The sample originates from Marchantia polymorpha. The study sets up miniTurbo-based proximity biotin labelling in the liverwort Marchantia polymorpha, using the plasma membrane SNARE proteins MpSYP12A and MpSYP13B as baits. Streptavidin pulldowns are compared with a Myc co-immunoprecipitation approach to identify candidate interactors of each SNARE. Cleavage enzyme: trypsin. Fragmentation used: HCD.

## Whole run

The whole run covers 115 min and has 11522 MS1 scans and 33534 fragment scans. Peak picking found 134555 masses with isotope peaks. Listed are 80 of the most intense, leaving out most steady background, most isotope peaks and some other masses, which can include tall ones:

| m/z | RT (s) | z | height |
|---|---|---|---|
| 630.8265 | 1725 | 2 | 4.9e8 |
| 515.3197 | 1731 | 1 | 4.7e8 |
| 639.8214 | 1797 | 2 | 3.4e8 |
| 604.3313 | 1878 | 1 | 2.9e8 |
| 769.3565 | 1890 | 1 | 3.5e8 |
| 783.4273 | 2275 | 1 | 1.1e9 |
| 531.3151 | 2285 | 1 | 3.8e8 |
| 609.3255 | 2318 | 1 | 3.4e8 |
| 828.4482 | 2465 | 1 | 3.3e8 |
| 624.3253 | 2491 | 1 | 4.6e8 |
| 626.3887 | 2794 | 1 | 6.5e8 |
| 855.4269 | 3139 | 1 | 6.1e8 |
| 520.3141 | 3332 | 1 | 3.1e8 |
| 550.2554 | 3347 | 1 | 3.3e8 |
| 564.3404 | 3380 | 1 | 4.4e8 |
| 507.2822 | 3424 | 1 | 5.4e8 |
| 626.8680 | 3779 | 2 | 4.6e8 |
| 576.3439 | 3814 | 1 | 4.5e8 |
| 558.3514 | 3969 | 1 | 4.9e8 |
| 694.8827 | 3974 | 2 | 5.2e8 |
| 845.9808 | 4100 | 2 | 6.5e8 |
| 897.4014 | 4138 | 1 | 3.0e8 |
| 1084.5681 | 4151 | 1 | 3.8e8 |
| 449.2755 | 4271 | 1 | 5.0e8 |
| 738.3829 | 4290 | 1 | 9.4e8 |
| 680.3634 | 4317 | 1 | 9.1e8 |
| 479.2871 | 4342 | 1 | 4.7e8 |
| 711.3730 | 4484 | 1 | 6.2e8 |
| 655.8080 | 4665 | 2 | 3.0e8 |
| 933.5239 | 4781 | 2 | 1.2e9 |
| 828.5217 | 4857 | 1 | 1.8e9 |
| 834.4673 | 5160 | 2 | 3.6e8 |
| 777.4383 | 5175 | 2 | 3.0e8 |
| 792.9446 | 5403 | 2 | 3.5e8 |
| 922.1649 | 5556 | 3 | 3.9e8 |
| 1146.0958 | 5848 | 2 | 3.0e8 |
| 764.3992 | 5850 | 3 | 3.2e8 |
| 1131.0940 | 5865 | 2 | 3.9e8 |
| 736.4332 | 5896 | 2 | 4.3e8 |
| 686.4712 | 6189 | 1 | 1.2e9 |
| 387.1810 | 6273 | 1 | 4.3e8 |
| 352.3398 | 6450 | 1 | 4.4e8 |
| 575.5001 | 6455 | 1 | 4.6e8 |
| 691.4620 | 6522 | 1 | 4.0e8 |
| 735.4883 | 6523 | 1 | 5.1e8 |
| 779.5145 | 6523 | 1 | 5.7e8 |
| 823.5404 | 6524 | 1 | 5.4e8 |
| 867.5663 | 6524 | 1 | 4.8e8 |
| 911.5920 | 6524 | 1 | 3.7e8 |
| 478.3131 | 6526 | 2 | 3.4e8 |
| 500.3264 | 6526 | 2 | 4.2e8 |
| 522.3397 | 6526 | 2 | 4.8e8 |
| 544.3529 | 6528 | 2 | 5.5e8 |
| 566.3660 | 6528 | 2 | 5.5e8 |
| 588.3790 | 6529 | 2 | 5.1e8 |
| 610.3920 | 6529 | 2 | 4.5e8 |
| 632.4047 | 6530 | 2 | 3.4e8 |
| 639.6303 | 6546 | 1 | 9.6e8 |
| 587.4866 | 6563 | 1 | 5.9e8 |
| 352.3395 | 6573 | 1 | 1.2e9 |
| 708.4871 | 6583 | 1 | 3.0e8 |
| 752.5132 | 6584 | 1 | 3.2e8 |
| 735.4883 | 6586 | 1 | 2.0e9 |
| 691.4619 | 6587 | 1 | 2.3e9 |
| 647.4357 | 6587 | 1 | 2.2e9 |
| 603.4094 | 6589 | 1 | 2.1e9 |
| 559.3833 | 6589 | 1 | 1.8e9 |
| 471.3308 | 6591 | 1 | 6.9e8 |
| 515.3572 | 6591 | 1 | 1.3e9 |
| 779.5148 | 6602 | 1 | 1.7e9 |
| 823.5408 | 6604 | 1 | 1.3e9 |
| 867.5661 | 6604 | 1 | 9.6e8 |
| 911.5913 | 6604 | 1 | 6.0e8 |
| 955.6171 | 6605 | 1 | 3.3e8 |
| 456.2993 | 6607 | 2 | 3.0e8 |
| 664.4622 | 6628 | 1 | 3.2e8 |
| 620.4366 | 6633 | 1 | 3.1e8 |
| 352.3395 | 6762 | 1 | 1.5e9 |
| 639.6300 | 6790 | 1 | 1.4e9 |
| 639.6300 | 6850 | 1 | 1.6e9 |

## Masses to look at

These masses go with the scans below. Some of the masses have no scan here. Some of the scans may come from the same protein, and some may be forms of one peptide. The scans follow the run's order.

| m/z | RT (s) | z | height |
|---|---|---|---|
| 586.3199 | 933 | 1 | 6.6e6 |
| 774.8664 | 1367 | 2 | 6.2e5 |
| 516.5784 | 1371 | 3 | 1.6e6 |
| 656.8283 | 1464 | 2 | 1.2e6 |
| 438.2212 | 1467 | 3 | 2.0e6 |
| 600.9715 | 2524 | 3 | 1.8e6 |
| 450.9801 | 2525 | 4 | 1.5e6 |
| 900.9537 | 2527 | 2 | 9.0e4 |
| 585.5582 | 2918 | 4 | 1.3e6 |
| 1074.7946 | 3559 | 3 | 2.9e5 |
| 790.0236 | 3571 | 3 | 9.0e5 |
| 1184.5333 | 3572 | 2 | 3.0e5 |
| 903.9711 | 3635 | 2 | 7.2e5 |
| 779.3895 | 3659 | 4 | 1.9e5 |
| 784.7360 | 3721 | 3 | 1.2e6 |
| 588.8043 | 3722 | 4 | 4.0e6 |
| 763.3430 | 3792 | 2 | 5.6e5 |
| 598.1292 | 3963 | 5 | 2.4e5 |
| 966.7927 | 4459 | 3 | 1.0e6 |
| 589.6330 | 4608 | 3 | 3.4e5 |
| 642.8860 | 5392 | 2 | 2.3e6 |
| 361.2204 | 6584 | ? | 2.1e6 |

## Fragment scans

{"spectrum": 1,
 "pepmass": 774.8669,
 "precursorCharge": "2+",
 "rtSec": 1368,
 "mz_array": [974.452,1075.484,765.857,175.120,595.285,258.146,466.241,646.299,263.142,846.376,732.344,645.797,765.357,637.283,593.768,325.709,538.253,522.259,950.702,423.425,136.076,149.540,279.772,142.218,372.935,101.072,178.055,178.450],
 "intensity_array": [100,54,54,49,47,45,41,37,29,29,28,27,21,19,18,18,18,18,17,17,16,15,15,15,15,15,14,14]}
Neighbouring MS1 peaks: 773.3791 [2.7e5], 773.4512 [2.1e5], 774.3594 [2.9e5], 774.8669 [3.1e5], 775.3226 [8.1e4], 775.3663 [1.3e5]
Candidate: SGLSQTGANHEGAYR isolated at M+1
Est. probability: 0.99
Close rivals: -
Assigned peaks:
m/z 101.072: Q immonium
m/z 136.076: Y immonium
m/z 175.120: y1
m/z 258.146: b3
m/z 466.241: y4
m/z 538.253: y10^2
m/z 593.768: y11-NH3^2
m/z 595.285: y5
m/z 637.283: y12-NH3^2
m/z 645.797: y12^2
m/z 646.299: y12^2 isotope
m/z 732.344: y6
m/z 765.357: p-H2O^2
m/z 765.857: p-NH3^2
m/z 846.376: y7
m/z 974.452: y9
m/z 1075.484: y10

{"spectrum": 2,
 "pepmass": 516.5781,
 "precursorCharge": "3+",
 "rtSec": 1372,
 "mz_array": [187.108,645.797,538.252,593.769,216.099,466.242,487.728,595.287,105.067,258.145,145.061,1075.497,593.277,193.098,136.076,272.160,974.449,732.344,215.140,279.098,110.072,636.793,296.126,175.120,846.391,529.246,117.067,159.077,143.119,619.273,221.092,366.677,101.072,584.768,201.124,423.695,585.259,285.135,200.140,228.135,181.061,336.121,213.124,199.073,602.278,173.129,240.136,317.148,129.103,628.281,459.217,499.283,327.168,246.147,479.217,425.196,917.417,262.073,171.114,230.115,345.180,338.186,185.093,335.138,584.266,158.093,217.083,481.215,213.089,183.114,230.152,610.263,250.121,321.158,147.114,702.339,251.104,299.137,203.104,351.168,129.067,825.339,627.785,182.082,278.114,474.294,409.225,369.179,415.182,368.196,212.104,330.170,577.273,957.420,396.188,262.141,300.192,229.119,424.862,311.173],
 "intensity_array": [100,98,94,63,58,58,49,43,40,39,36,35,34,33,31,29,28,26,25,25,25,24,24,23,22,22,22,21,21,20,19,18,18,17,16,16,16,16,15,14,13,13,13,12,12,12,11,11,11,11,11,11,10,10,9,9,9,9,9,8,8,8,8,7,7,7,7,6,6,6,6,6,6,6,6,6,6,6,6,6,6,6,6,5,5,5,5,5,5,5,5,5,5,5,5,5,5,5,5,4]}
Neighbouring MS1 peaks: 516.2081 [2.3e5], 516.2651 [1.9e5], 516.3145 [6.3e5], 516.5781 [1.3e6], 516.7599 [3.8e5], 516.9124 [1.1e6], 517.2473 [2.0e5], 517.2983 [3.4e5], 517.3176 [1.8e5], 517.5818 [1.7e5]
Candidate: SGLSQTGANHEGAYR
Est. probability: 0.99
Close rivals: -
Assigned peaks:
m/z 101.072: Q immonium
m/z 110.072: H immonium
m/z 117.067: a2
m/z 129.067: int GA
m/z 136.076: Y immonium
m/z 143.119: int GL-CO
m/z 145.061: b2
m/z 158.093: y1-NH3
m/z 159.077: int TG
m/z 171.114: int GL
m/z 173.129: int LS-CO
m/z 175.120: y1
m/z 183.114: int LS-H2O
m/z 201.124: int LS
m/z 212.104: int QT-H2O
m/z 216.099: int SQ
m/z 230.115: int QT
m/z 230.152: a3
m/z 240.136: b3-H2O
m/z 258.145: b3
m/z 299.137: int SQT-H2O
m/z 317.148: int SQT
m/z 321.158: y2-NH3
m/z 327.168: b4-H2O
m/z 338.186: y2
m/z 345.180: b4
m/z 366.677: y6^2
m/z 409.225: y3
m/z 415.182: y7-NH3^2
m/z 423.695: y7^2
m/z 459.217: y8^2
m/z 466.242: y4
m/z 479.217: y9-NH3^2
m/z 487.728: y9^2
m/z 529.246: y10-H2O^2
m/z 538.252: y10^2
m/z 577.273: y5-H2O
m/z 593.277: y11-H2O^2
m/z 593.769: y11-NH3^2
m/z 595.287: y5
m/z 602.278: y11^2
m/z 636.793: y12-H2O^2
m/z 645.797: y12^2
m/z 702.339: b8
m/z 732.344: y6
m/z 846.391: y7
m/z 957.420: y9-NH3
m/z 974.449: y9
m/z 1075.497: y10

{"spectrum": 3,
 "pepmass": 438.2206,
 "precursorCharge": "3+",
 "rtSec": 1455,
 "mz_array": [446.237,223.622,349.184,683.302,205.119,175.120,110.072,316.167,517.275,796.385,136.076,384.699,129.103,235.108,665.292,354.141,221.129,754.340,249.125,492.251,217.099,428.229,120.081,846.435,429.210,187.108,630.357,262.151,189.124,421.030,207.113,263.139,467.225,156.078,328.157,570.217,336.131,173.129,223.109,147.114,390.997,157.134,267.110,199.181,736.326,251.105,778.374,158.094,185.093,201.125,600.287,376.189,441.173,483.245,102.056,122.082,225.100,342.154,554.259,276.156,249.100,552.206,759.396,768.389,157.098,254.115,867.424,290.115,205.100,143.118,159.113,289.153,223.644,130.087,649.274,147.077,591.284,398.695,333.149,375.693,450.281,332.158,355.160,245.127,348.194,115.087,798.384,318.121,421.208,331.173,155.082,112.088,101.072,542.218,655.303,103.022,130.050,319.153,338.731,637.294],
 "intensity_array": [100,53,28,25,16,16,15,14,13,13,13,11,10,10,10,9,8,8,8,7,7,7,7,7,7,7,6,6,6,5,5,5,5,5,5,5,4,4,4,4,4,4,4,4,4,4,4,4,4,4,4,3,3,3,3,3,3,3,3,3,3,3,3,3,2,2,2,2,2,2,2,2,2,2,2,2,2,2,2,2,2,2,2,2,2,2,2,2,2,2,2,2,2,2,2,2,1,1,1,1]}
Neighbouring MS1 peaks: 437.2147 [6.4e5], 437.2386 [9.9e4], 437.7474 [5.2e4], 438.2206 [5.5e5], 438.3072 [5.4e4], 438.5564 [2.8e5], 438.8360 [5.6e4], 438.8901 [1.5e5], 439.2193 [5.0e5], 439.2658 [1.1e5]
Candidate: LSEHSELAPSSR
Est. probability: 0.99
Close rivals: -
Assigned peaks:
m/z 102.056: E immonium
m/z 110.072: H immonium
m/z 112.088: R-NH3 immonium
m/z 157.098: int PS-CO
m/z 158.094: y1-NH3
m/z 173.129: a2
m/z 175.120: y1
m/z 185.093: int PS
m/z 201.125: b2
m/z 223.622: y4^2
m/z 225.100: int HS
m/z 245.127: y2-NH3
m/z 249.100: int EH-H2O
m/z 262.151: y2
m/z 267.110: int EH
m/z 331.173: y3-H2O
m/z 332.158: y3-NH3
m/z 333.149: b6-H2O^2
m/z 336.131: int SEH-H2O
m/z 342.154: b6^2
m/z 349.184: y3
m/z 354.141: int SEH
m/z 398.695: b7^2
m/z 428.229: y4-H2O
m/z 429.210: y4-NH3
m/z 441.173: int SEHS
m/z 446.237: y4
m/z 467.225: b4
m/z 483.245: y9-H2O^2
m/z 492.251: y9^2
m/z 517.275: y5
m/z 554.259: b5
m/z 591.284: y11-H2O^2
m/z 600.287: y11^2
m/z 630.357: y6
m/z 655.303: a6
m/z 665.292: b6-H2O
m/z 683.302: b6
m/z 759.396: y7
m/z 768.389: a7
m/z 778.374: b7-H2O
m/z 796.385: b7
m/z 846.435: y8
m/z 867.424: b8

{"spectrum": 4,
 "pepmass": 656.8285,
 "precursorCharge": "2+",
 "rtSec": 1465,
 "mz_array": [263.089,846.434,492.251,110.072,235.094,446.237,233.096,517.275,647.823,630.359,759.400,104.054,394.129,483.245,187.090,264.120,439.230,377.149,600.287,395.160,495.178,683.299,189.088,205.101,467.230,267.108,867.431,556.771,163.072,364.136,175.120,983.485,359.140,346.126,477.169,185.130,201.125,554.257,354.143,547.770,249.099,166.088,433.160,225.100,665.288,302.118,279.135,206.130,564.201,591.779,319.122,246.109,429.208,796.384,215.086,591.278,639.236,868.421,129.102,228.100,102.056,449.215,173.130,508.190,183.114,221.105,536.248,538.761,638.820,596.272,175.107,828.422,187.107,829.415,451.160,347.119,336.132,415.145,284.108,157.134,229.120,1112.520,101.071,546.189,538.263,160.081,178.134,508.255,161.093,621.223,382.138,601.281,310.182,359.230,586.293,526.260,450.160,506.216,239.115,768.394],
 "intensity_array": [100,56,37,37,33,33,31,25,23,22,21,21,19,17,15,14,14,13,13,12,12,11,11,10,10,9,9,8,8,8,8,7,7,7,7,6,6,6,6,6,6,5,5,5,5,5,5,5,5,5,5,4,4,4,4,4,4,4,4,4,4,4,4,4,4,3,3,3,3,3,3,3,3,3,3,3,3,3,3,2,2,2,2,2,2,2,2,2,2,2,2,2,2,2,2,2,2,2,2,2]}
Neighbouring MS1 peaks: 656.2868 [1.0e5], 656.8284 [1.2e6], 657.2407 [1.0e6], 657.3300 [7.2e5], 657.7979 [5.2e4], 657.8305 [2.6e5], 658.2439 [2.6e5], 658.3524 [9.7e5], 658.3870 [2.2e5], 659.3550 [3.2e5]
The same neutral mass as scan 3, in a different charge state and at about the same time. The peaks in common include scan 3's y1, y4, y5, y6, y7, y8, y9^2 and y11^2.
Candidate: LSEHSELAPSSR
Est. probability: 0.99
Close rivals: -
Assigned peaks:
m/z 102.056: E immonium
m/z 110.072: H immonium
m/z 157.134: int LA-CO
m/z 173.130: a2
m/z 175.120: y1
m/z 183.114: b2-H2O
m/z 185.130: int LA
m/z 201.125: b2
m/z 225.100: int HS
m/z 239.115: int EH-CO
m/z 249.099: int EH-H2O
m/z 267.108: int EH
m/z 336.132: int SEH-H2O
m/z 354.143: int SEH
m/z 429.208: y4-NH3
m/z 439.230: a4
m/z 446.237: y4
m/z 449.215: b4-H2O
m/z 467.230: b4
m/z 483.245: y9-H2O^2
m/z 492.251: y9^2
m/z 517.275: y5
m/z 526.260: b10^2
m/z 536.248: b5-H2O
m/z 547.770: y10-H2O^2
m/z 554.257: b5
m/z 556.771: y10^2
m/z 591.278: y11-H2O^2
m/z 591.779: y11-NH3^2
m/z 600.287: y11^2
m/z 630.359: y6
m/z 647.823: p-H2O^2
m/z 665.288: b6-H2O
m/z 683.299: b6
m/z 759.400: y7
m/z 768.394: a7
m/z 796.384: b7
m/z 828.422: y8-H2O
m/z 829.415: y8-NH3
m/z 846.434: y8
m/z 867.431: b8
m/z 983.485: y9

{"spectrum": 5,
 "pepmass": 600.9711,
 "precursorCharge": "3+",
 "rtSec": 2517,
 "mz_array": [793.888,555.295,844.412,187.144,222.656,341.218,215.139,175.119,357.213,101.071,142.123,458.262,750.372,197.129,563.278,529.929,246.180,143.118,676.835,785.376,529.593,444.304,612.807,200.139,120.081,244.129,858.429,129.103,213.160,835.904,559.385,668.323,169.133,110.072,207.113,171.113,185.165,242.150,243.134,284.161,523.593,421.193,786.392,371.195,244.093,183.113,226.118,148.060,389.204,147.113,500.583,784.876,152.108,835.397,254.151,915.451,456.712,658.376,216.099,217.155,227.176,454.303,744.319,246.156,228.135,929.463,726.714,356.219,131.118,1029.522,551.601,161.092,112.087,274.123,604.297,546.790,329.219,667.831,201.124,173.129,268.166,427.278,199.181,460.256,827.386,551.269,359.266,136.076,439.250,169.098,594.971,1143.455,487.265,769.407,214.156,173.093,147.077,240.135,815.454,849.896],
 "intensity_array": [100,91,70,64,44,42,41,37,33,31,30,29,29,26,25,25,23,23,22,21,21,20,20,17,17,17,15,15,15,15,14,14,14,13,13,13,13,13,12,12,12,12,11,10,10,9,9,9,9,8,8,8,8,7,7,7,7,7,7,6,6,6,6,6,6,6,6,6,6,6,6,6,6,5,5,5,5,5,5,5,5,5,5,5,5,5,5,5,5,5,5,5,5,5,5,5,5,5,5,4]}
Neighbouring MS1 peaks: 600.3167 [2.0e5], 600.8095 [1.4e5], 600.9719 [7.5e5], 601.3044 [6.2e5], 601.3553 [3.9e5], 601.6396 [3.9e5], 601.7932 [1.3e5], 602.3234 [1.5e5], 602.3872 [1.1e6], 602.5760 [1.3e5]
Candidate: ITSFQDHQEVGDIRR
Est. probability: 0.99
Close rivals: -
Assigned peaks:
m/z 101.071: Q immonium
m/z 110.072: H immonium
m/z 112.087: R-NH3 immonium
m/z 120.081: F immonium
m/z 175.119: y1
m/z 187.144: a2
m/z 197.129: b2-H2O
m/z 215.139: b2
m/z 216.099: int QD-CO
m/z 222.656: y3^2
m/z 244.093: int QD
m/z 284.161: b3-H2O
m/z 427.278: y3-NH3
m/z 444.304: y3
m/z 500.583: y12^3
m/z 529.593: y13^3
m/z 529.929: y13^3 isotope
m/z 555.295: y9^2
m/z 563.278: y14^3
m/z 594.971: p-H2O^3
m/z 604.297: y10-NH3^2
m/z 612.807: y10^2
m/z 667.831: y11-H2O^2
m/z 668.323: y11-NH3^2
m/z 676.835: y11^2
m/z 750.372: y12^2
m/z 784.876: y13-H2O^2
m/z 785.376: y13-NH3^2
m/z 793.888: y13^2
m/z 835.904: y14-NH3^2
m/z 844.412: y14^2

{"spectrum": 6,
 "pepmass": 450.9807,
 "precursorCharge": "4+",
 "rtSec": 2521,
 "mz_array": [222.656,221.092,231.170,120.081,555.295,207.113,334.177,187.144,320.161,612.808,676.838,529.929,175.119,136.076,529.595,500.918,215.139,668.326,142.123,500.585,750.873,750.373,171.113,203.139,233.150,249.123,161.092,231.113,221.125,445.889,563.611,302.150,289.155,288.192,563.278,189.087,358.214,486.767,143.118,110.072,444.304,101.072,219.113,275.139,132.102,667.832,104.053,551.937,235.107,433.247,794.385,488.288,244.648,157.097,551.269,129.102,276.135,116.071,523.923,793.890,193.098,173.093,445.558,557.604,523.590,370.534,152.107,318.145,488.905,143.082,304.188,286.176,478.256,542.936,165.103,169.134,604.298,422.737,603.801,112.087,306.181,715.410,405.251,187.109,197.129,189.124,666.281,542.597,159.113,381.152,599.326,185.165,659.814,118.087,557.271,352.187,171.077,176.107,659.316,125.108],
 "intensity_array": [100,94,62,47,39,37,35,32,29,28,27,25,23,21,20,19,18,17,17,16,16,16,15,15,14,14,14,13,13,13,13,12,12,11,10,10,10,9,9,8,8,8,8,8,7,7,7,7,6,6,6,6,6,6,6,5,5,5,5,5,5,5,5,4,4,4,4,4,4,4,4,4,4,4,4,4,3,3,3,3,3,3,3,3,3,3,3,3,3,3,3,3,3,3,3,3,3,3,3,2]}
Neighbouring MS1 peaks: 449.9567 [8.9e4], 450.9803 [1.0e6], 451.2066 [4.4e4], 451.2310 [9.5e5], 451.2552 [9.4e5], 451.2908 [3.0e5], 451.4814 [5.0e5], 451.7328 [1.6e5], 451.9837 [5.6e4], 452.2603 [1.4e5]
The same neutral mass as scan 5, at another charge and at about the same time. Recurring here: scan 5's y9^2, y10^2, y11^2, y12^2, y12^3, y13^2, y13^3 and y14^3.
Candidate: ITSFQDHQEVGDIRR
Est. probability: 0.99
Close rivals: -
Assigned peaks:
m/z 101.072: Q immonium
m/z 110.072: H immonium
m/z 112.087: R-NH3 immonium
m/z 120.081: F immonium
m/z 175.119: y1
m/z 187.144: a2
m/z 197.129: b2-H2O
m/z 215.139: b2
m/z 222.656: y3^2
m/z 358.214: y6^2
m/z 370.534: y9^3
m/z 381.152: int QDH
m/z 422.737: y7^2
m/z 444.304: y3
m/z 478.256: y8-NH3^2
m/z 486.767: y8^2
m/z 500.585: y12^3
m/z 500.918: y12^3 isotope
m/z 529.595: y13^3
m/z 529.929: y13^3 isotope
m/z 542.936: b14^3
m/z 555.295: y9^2
m/z 563.278: y14^3
m/z 563.611: y14^3 isotope
m/z 599.326: y5-NH3
m/z 603.801: y10-H2O^2
m/z 604.298: y10-NH3^2
m/z 612.808: y10^2
m/z 667.832: y11-H2O^2
m/z 668.326: y11-NH3^2
m/z 676.838: y11^2
m/z 750.373: y12^2
m/z 750.873: y12^2 isotope
m/z 793.890: y13^2
m/z 794.385: y13^2 isotope

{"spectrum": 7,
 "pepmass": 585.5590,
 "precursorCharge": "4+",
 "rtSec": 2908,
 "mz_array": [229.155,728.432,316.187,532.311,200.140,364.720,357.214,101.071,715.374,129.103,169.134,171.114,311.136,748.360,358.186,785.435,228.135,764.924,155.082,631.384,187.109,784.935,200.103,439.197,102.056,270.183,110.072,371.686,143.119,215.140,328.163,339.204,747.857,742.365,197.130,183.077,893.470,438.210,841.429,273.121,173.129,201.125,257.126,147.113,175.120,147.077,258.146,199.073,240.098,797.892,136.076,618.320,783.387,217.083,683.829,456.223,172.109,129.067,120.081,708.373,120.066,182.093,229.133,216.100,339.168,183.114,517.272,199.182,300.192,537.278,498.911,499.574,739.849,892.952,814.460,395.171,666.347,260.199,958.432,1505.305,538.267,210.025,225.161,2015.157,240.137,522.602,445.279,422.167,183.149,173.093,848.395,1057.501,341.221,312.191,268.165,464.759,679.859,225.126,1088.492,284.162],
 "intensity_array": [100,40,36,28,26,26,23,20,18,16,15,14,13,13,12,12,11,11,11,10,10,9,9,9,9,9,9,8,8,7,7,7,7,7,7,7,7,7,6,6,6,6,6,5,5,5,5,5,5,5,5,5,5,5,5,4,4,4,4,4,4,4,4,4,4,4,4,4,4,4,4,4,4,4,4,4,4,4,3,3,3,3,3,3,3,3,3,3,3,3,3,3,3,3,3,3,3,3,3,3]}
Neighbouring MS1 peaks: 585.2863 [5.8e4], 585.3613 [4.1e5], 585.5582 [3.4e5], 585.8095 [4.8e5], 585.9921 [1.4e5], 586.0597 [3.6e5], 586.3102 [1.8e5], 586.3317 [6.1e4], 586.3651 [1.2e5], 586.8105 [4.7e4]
Candidate: QAQQVSEPLHHEQVPVSGQLK
Est. probability: 0.99
Close rivals: -
Assigned peaks:
m/z 101.071: a1
m/z 102.056: E immonium
m/z 110.072: H immonium
m/z 129.103: y1-H2O
m/z 147.113: y1
m/z 172.109: a2
m/z 182.093: b2-H2O
m/z 183.077: b2-NH3
m/z 200.103: b2
m/z 258.146: y5-NH3^2
m/z 260.199: y2
m/z 273.121: int SGQ
m/z 284.162: int PVS
m/z 311.136: b3-NH3
m/z 316.187: y6^2
m/z 328.163: b3
m/z 364.720: y7^2
m/z 395.171: int HEQ
m/z 438.210: b4-H2O
m/z 439.197: b4-NH3
m/z 445.279: y4
m/z 456.223: b4
m/z 532.311: y5
m/z 537.278: b5-H2O
m/z 538.267: b5-NH3
m/z 631.384: y6
m/z 679.859: y12^2
m/z 683.829: b12-H2O^2
m/z 728.432: y7
m/z 742.365: int PLHHEQ
m/z 747.857: b13-H2O^2
m/z 748.360: b13-NH3^2
m/z 784.935: y14^2
m/z 785.435: y14^2 isotope
m/z 797.892: b14-NH3^2

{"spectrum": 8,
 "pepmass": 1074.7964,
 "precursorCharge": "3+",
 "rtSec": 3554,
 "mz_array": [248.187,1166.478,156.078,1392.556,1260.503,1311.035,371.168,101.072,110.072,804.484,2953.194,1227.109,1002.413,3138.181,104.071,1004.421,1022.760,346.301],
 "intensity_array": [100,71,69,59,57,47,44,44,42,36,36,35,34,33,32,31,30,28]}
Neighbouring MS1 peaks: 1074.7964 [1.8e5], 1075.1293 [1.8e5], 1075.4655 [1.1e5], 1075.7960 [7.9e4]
Candidate: GVGPQYTGMPSEVAHQDSESYGGSGGSSAASQH
Est. probability: 0.60
Close rivals: -
Assigned peaks:
m/z 110.072: H immonium
m/z 156.078: y1
m/z 371.168: y3
m/z 1002.413: y12
m/z 1022.760: y31^3
m/z 1166.478: y24^2
m/z 1260.503: y26^2
m/z 1311.035: y27^2
m/z 1392.556: y28^2

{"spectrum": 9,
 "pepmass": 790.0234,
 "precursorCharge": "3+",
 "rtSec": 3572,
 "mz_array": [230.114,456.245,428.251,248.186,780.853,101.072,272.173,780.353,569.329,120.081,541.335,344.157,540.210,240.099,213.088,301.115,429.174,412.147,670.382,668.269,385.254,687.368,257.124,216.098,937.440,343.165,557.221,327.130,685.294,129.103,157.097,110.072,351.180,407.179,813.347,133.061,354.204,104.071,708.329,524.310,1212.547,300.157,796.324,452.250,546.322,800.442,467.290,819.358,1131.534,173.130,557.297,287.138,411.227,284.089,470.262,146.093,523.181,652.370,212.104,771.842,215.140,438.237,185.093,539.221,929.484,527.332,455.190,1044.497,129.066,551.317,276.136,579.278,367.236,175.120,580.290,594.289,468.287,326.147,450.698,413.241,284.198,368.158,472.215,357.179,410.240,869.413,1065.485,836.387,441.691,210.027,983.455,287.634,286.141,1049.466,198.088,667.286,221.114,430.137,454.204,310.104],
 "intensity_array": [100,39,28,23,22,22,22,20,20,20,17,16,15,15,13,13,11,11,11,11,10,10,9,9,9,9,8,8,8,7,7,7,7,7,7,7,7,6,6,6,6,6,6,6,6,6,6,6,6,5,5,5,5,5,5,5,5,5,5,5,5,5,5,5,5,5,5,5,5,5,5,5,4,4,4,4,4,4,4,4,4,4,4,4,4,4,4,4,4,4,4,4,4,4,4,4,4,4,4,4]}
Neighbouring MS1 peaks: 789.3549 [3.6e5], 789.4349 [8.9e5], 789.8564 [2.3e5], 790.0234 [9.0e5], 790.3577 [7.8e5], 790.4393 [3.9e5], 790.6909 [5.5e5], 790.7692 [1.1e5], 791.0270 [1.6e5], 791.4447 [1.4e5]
Candidate: QGDQQQQSQQFQEDLHVNPN
Est. probability: 0.99
Close rivals: -
Assigned peaks:
m/z 101.072: a1
m/z 110.072: H immonium
m/z 120.081: F immonium
m/z 133.061: y1
m/z 212.104: y2-H2O
m/z 213.088: y2-NH3
m/z 230.114: y2
m/z 284.089: b3-NH3
m/z 301.115: b3
m/z 326.147: y3-H2O
m/z 327.130: y3-NH3
m/z 344.157: y3
m/z 351.180: int HVN
m/z 412.147: b4-NH3
m/z 429.174: b4
m/z 472.215: int QQQS
m/z 539.221: b5-H2O
m/z 540.210: b5-NH3
m/z 580.290: y5
m/z 667.286: b6-H2O
m/z 668.269: b6-NH3
m/z 685.294: b6
m/z 796.324: b7-NH3
m/z 813.347: b7
m/z 937.440: y8

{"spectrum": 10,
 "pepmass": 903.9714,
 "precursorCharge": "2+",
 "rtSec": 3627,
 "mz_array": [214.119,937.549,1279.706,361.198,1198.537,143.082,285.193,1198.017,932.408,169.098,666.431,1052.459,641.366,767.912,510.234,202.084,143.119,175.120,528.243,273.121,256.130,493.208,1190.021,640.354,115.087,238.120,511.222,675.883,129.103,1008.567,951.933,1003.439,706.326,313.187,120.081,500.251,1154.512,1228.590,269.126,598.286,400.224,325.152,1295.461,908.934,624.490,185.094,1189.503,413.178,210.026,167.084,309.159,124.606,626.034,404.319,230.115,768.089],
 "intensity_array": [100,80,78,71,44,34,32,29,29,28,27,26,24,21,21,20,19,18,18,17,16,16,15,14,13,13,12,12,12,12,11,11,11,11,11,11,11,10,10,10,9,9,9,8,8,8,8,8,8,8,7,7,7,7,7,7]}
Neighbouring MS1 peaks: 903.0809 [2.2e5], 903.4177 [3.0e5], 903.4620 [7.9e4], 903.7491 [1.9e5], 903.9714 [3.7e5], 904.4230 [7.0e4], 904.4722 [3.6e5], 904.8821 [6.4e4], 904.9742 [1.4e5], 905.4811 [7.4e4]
Candidate: SNAPSAPSSAPSSPPLLAR
Est. probability: 0.90
Close rivals: -
Assigned peaks:
m/z 175.120: y1
m/z 202.084: b2
m/z 238.120: int APS-H2O
m/z 256.130: int APS
m/z 273.121: b3
m/z 500.251: a6
m/z 510.234: b6-H2O
m/z 511.222: b6-NH3
m/z 528.243: b6
m/z 640.354: y13^2
m/z 666.431: y6
m/z 675.883: y14^2
m/z 767.912: y16^2
m/z 937.549: y9
m/z 1279.706: y13

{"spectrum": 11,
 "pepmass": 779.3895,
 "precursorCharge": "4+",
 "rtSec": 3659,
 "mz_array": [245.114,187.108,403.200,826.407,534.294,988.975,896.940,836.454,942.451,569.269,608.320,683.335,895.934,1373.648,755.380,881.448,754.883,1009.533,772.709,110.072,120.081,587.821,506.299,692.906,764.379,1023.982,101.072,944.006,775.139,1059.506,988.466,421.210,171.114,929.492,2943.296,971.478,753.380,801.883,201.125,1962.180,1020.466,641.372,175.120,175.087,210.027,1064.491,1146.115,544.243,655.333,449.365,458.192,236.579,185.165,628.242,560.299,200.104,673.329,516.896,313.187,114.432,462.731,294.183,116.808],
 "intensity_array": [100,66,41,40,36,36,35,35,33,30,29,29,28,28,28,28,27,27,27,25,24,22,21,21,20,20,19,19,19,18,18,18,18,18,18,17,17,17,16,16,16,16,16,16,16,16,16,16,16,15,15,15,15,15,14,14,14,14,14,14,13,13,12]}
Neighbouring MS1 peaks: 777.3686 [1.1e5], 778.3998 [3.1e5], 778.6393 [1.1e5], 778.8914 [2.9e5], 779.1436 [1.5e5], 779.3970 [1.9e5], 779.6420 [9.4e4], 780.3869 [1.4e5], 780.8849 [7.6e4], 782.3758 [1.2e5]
Candidate: SVSSHAIAAGIAAGQSTSYHGSAPSSPRPGFR isolated at M+3
Est. probability: 0.90
Close rivals: -
Assigned peaks:
m/z 101.072: Q immonium
m/z 110.072: H immonium
m/z 120.081: F immonium
m/z 175.120: y1
m/z 187.108: b2
m/z 200.104: int AAG
m/z 313.187: int IAAG
m/z 569.269: b6
m/z 608.320: y12^2
m/z 753.380: b8
m/z 755.380: b17^2
m/z 801.883: y15^2
m/z 881.448: b10
m/z 895.934: y17^2
m/z 988.466: y19^2
m/z 988.975: y19^2 isotope
m/z 1023.982: y20^2
m/z 1059.506: y21^2

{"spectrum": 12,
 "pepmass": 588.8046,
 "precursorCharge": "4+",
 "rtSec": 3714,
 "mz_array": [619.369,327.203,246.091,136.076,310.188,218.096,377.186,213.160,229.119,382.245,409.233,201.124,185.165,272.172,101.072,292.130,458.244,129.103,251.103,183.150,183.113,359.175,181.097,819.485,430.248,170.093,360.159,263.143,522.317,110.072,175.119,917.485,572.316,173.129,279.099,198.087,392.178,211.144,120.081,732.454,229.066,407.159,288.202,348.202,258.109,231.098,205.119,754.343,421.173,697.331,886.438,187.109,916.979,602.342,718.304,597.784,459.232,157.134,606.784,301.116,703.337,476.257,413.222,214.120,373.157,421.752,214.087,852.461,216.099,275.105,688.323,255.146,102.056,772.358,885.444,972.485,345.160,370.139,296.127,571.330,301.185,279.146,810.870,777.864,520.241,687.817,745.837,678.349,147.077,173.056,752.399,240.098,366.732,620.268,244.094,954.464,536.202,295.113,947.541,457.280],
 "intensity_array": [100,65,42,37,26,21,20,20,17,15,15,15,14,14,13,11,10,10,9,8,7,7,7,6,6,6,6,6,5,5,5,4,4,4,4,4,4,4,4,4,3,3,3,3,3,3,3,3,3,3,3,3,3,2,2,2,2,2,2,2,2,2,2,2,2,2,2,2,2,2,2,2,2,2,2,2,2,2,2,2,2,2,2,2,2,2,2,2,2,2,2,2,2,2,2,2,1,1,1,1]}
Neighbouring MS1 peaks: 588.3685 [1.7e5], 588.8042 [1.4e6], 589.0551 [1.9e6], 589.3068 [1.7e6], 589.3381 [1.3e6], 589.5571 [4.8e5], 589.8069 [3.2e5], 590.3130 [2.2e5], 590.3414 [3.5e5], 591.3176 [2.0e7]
Candidate: IDYQESLKQQGDQSIPIHPR
Est. probability: 0.99
Close rivals: -
Assigned peaks:
m/z 101.072: Q immonium
m/z 102.056: E immonium
m/z 110.072: H immonium
m/z 136.076: Y immonium
m/z 175.119: y1
m/z 201.124: a2
m/z 205.119: y3^2
m/z 229.119: b2
m/z 255.146: y2-NH3
m/z 272.172: y2
m/z 301.116: int QGD
m/z 310.188: y5^2
m/z 348.202: int PIH
m/z 366.732: y6^2
m/z 392.178: b3
m/z 407.159: int DYQ
m/z 409.233: y3
m/z 421.173: int YQE
m/z 457.280: int SLKQ
m/z 459.232: y12^3
m/z 520.241: b4
m/z 522.317: y4
m/z 536.202: int DYQE
m/z 602.342: y5-NH3
m/z 619.369: y5
m/z 703.337: b12^2
m/z 718.304: b6-H2O
m/z 732.454: y6
m/z 752.399: y13^2
m/z 810.870: b14^2
m/z 819.485: y7
m/z 852.461: y15^2
m/z 916.979: y16^2
m/z 917.485: y16^2 isotope
m/z 947.541: y8
m/z 972.485: b17^2

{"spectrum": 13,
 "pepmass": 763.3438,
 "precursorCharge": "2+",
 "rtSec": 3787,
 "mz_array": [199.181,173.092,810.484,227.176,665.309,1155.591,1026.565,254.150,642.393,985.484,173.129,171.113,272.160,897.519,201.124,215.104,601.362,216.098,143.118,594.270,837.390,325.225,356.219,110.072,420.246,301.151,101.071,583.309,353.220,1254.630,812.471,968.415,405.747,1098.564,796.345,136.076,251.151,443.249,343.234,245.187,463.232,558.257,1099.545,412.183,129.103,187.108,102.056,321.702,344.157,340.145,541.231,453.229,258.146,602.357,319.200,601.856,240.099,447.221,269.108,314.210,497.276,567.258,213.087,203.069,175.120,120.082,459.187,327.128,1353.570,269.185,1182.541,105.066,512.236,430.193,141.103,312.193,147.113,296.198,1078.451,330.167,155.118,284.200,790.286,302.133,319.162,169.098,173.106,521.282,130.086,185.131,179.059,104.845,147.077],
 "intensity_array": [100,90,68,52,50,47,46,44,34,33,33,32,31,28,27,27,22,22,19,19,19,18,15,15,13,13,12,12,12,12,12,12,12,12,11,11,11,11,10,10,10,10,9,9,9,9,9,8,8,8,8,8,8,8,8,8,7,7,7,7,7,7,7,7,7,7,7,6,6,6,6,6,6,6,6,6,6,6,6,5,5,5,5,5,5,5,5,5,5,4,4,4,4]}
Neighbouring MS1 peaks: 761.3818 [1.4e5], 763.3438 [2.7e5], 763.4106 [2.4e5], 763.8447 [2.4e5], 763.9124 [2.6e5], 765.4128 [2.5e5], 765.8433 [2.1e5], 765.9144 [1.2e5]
Candidate: VDSQQMPDIHMAPG
Est. probability: 0.99
Close rivals: -
Assigned peaks:
m/z 101.071: Q immonium
m/z 110.072: H immonium
m/z 173.092: y2
m/z 187.108: a2
m/z 215.104: b2
m/z 302.133: b3
m/z 412.183: b4-H2O
m/z 430.193: b4
m/z 512.236: y5
m/z 541.231: b5-NH3
m/z 558.257: b5
m/z 567.258: b10-H2O^2
m/z 837.390: y8
m/z 968.415: y9
m/z 1353.570: b12

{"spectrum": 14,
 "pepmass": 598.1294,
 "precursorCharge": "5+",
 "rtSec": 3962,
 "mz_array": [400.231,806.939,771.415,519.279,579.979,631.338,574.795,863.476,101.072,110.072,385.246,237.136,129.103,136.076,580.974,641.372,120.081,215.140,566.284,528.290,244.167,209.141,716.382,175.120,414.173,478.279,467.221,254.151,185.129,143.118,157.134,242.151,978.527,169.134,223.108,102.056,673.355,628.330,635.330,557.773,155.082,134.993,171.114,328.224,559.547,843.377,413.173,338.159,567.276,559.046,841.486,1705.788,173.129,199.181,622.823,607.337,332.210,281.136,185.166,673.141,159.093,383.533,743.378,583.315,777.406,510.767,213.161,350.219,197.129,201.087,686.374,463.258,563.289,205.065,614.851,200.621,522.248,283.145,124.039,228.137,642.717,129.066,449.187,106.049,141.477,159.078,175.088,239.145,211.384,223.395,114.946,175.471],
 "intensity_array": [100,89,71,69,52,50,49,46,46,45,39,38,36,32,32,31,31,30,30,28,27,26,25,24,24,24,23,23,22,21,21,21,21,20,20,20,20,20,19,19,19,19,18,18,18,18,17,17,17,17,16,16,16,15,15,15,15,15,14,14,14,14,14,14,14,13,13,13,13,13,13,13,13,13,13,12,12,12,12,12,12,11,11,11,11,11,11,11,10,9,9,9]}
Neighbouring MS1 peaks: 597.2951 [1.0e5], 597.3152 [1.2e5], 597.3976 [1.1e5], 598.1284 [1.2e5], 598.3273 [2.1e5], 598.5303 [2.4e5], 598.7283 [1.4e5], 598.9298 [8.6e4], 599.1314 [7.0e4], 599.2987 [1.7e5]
Candidate: HVLQQGKDNQLLAGQQHLHSILQPQR
Est. probability: 0.99
Close rivals: -
Assigned peaks:
m/z 101.072: Q immonium
m/z 110.072: H immonium
m/z 175.120: y1
m/z 200.621: y3^2
m/z 209.141: a2
m/z 237.136: b2
m/z 242.151: int LAG
m/z 332.210: b3-H2O
m/z 350.219: b3
m/z 383.533: b10^3
m/z 400.231: y3
m/z 478.279: b4
m/z 510.767: b9^2
m/z 528.290: y4
m/z 566.284: b10-NH3^2
m/z 574.795: b10^2
m/z 614.851: y10^2
m/z 622.823: b11-NH3^2
m/z 631.338: b11^2
m/z 641.372: y5
m/z 771.415: y13^2
m/z 806.939: y14^2
m/z 841.486: y7
m/z 863.476: y15^2

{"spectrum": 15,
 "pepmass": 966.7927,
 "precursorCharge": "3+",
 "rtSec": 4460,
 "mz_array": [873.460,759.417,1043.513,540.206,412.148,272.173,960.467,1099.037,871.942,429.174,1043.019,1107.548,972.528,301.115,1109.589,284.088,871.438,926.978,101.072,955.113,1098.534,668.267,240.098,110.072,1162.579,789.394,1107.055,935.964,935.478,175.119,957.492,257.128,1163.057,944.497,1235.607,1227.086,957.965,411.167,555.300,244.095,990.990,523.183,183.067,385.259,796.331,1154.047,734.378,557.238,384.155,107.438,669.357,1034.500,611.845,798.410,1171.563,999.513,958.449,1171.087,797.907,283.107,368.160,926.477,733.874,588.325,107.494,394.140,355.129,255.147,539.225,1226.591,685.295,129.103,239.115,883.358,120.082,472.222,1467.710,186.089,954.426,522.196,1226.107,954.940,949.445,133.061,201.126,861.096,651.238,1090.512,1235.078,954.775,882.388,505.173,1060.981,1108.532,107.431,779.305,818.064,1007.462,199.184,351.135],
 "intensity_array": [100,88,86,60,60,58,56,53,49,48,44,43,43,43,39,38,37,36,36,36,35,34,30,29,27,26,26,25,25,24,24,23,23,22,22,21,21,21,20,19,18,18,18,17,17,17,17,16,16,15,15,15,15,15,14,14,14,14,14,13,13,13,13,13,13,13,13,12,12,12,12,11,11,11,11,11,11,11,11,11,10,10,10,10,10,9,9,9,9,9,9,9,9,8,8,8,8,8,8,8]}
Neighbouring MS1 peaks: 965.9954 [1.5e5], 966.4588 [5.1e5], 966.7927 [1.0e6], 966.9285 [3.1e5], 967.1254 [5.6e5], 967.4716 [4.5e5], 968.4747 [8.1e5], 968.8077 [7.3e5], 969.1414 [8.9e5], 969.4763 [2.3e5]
Candidate: QGDQQQQSQQFQEDLHVNPNYIPR isolated at M+1
Est. probability: 0.98
Close rivals: -
Assigned peaks:
m/z 101.072: a1
m/z 110.072: H immonium
m/z 120.082: F immonium
m/z 175.119: y1
m/z 186.089: b2
m/z 244.095: int DQ
m/z 255.147: y2-NH3
m/z 257.128: int QQ
m/z 272.173: y2
m/z 283.107: b3-H2O
m/z 284.088: b3-NH3
m/z 301.115: b3
m/z 385.259: y3
m/z 411.167: b4-H2O
m/z 412.148: b4-NH3
m/z 429.174: b4
m/z 472.222: int QQQS
m/z 539.225: b5-H2O
m/z 540.206: b5-NH3
m/z 555.300: y9^2
m/z 557.238: b5
m/z 611.845: y10^2
m/z 668.267: b6-NH3
m/z 669.357: y11^2
m/z 685.295: b6
m/z 733.874: y12^2
m/z 734.378: y12^2 isotope
m/z 759.417: y6
m/z 789.394: y13-NH3^2
m/z 796.331: b7-NH3
m/z 797.907: y13^2
m/z 798.410: y13^2 isotope
m/z 871.438: y14^2
m/z 871.942: y14^2 isotope
m/z 873.460: y7
m/z 882.388: b8-H2O
m/z 883.358: b8-NH3
m/z 926.477: y15-H2O^2
m/z 926.978: y15-H2O^2 isotope
m/z 935.478: y15^2
m/z 954.426: b16-H2O^2
m/z 960.467: p-H2O^3
m/z 972.528: y8
m/z 990.990: y16-NH3^2
m/z 999.513: y16^2
m/z 1034.500: y17-NH3^2
m/z 1043.019: y17^2
m/z 1043.513: y17^2 isotope
m/z 1060.981: b18-H2O^2
m/z 1098.534: y18-NH3^2
m/z 1099.037: y18-NH3^2 isotope
m/z 1107.055: y18^2
m/z 1107.548: y18^2 isotope
m/z 1109.589: y9
m/z 1162.579: y19-NH3^2
m/z 1171.087: y19^2
m/z 1226.107: y20-H2O^2
m/z 1226.591: y20-NH3^2
m/z 1227.086: y20-NH3^2 isotope
m/z 1235.078: y20^2

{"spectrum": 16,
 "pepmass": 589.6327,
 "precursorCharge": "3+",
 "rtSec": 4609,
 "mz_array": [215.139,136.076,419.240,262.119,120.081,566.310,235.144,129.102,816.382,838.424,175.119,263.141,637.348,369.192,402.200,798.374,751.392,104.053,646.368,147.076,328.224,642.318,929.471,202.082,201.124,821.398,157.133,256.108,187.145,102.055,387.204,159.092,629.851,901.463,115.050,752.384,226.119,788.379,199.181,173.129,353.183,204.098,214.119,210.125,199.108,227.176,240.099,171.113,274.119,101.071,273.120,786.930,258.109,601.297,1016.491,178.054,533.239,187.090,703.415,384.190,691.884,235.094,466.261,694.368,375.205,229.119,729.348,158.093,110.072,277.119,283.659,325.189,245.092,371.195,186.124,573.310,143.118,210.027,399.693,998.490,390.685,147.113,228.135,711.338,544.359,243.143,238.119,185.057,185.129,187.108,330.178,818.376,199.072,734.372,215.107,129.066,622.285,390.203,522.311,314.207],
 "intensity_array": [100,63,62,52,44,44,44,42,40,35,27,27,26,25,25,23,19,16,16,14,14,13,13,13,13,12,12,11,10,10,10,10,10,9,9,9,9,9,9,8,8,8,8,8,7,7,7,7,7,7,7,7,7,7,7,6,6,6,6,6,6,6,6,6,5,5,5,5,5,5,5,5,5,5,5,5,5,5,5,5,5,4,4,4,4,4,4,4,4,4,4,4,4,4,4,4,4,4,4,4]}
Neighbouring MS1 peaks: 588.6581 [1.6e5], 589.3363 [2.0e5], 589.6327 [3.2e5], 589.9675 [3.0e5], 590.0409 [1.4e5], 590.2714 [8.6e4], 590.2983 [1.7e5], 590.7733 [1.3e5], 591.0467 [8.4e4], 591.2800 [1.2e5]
Candidate: NERLESSISNAFPFR
Est. probability: 0.99
Close rivals: -
Assigned peaks:
m/z 102.055: E immonium
m/z 120.081: F immonium
m/z 158.093: y1-NH3
m/z 175.119: y1
m/z 210.125: y3^2
m/z 273.120: int SNA
m/z 283.659: y4^2
m/z 399.693: b7-H2O^2
m/z 402.200: int SISN
m/z 419.240: y3
m/z 566.310: y4
m/z 601.297: b11^2
m/z 637.348: y5
m/z 642.318: b5
m/z 711.338: b6-H2O
m/z 729.348: b6
m/z 734.372: y6-NH3
m/z 751.392: y6
m/z 788.379: b14-NH3^2
m/z 798.374: b7-H2O
m/z 816.382: b7
m/z 821.398: y7-NH3
m/z 838.424: y7
m/z 929.471: b8
m/z 998.490: b9-H2O
m/z 1016.491: b9

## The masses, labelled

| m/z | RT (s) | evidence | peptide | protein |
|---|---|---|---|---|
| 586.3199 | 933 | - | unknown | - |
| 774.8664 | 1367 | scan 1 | SGLSQTGANHEGAYR isolated at M+1 | PRAF |
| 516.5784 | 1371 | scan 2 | SGLSQTGANHEGAYR | PRAF |
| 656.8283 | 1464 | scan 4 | LSEHSELAPSSR | PRAF |
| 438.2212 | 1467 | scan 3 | LSEHSELAPSSR | PRAF |
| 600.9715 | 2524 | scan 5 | ITSFQDHQEVGDIRR | PRAF |
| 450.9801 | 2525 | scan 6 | ITSFQDHQEVGDIRR | PRAF |
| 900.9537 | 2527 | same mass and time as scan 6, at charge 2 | ITSFQDHQEVGDIRR | PRAF |
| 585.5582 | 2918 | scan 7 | QAQQVSEPLHHEQVPVSGQLK | PRAF |
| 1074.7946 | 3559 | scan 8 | GVGPQYTGMPSEVAHQDSESYGGSGGSSAASQH (uncertain) | PRAF, if the peptide is right |
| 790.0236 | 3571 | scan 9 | QGDQQQQSQQFQEDLHVNPN | PRAF |
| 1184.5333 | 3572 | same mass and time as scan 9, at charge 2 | QGDQQQQSQQFQEDLHVNPN | PRAF |
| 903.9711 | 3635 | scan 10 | SNAPSAPSSAPSSPPLLAR | PRAF |
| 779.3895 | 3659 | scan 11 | SVSSHAIAAGIAAGQSTSYHGSAPSSPRPGFR isolated at M+3 | PRAF |
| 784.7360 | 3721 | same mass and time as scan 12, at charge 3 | IDYQESLKQQGDQSIPIHPR | PRAF |
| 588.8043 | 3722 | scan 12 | IDYQESLKQQGDQSIPIHPR | PRAF |
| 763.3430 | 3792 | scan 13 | VDSQQMPDIHMAPG | PRAF |
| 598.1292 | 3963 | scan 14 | HVLQQGKDNQLLAGQQHLHSILQPQR | PRAF |
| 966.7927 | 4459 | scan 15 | QGDQQQQSQQFQEDLHVNPNYIPR isolated at M+1 | PRAF |
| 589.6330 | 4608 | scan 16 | NERLESSISNAFPFR | PRAF |
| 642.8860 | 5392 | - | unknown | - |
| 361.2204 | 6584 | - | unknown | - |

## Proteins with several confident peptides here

- Scans 1, 2, 3, 4, 5, 6, 7, 9, 10, 11, 12, 13, 14, 15 and 16: 12 peptides of RAF-like serine/threonine-protein kinase PRAF (PRAF, A0A2R6XIK6). These scans cover residues 371-389, 500-525, 588-658, 725-745, 777-837 and 920-934 of its 1680 residues. Scan 8 may belong here too.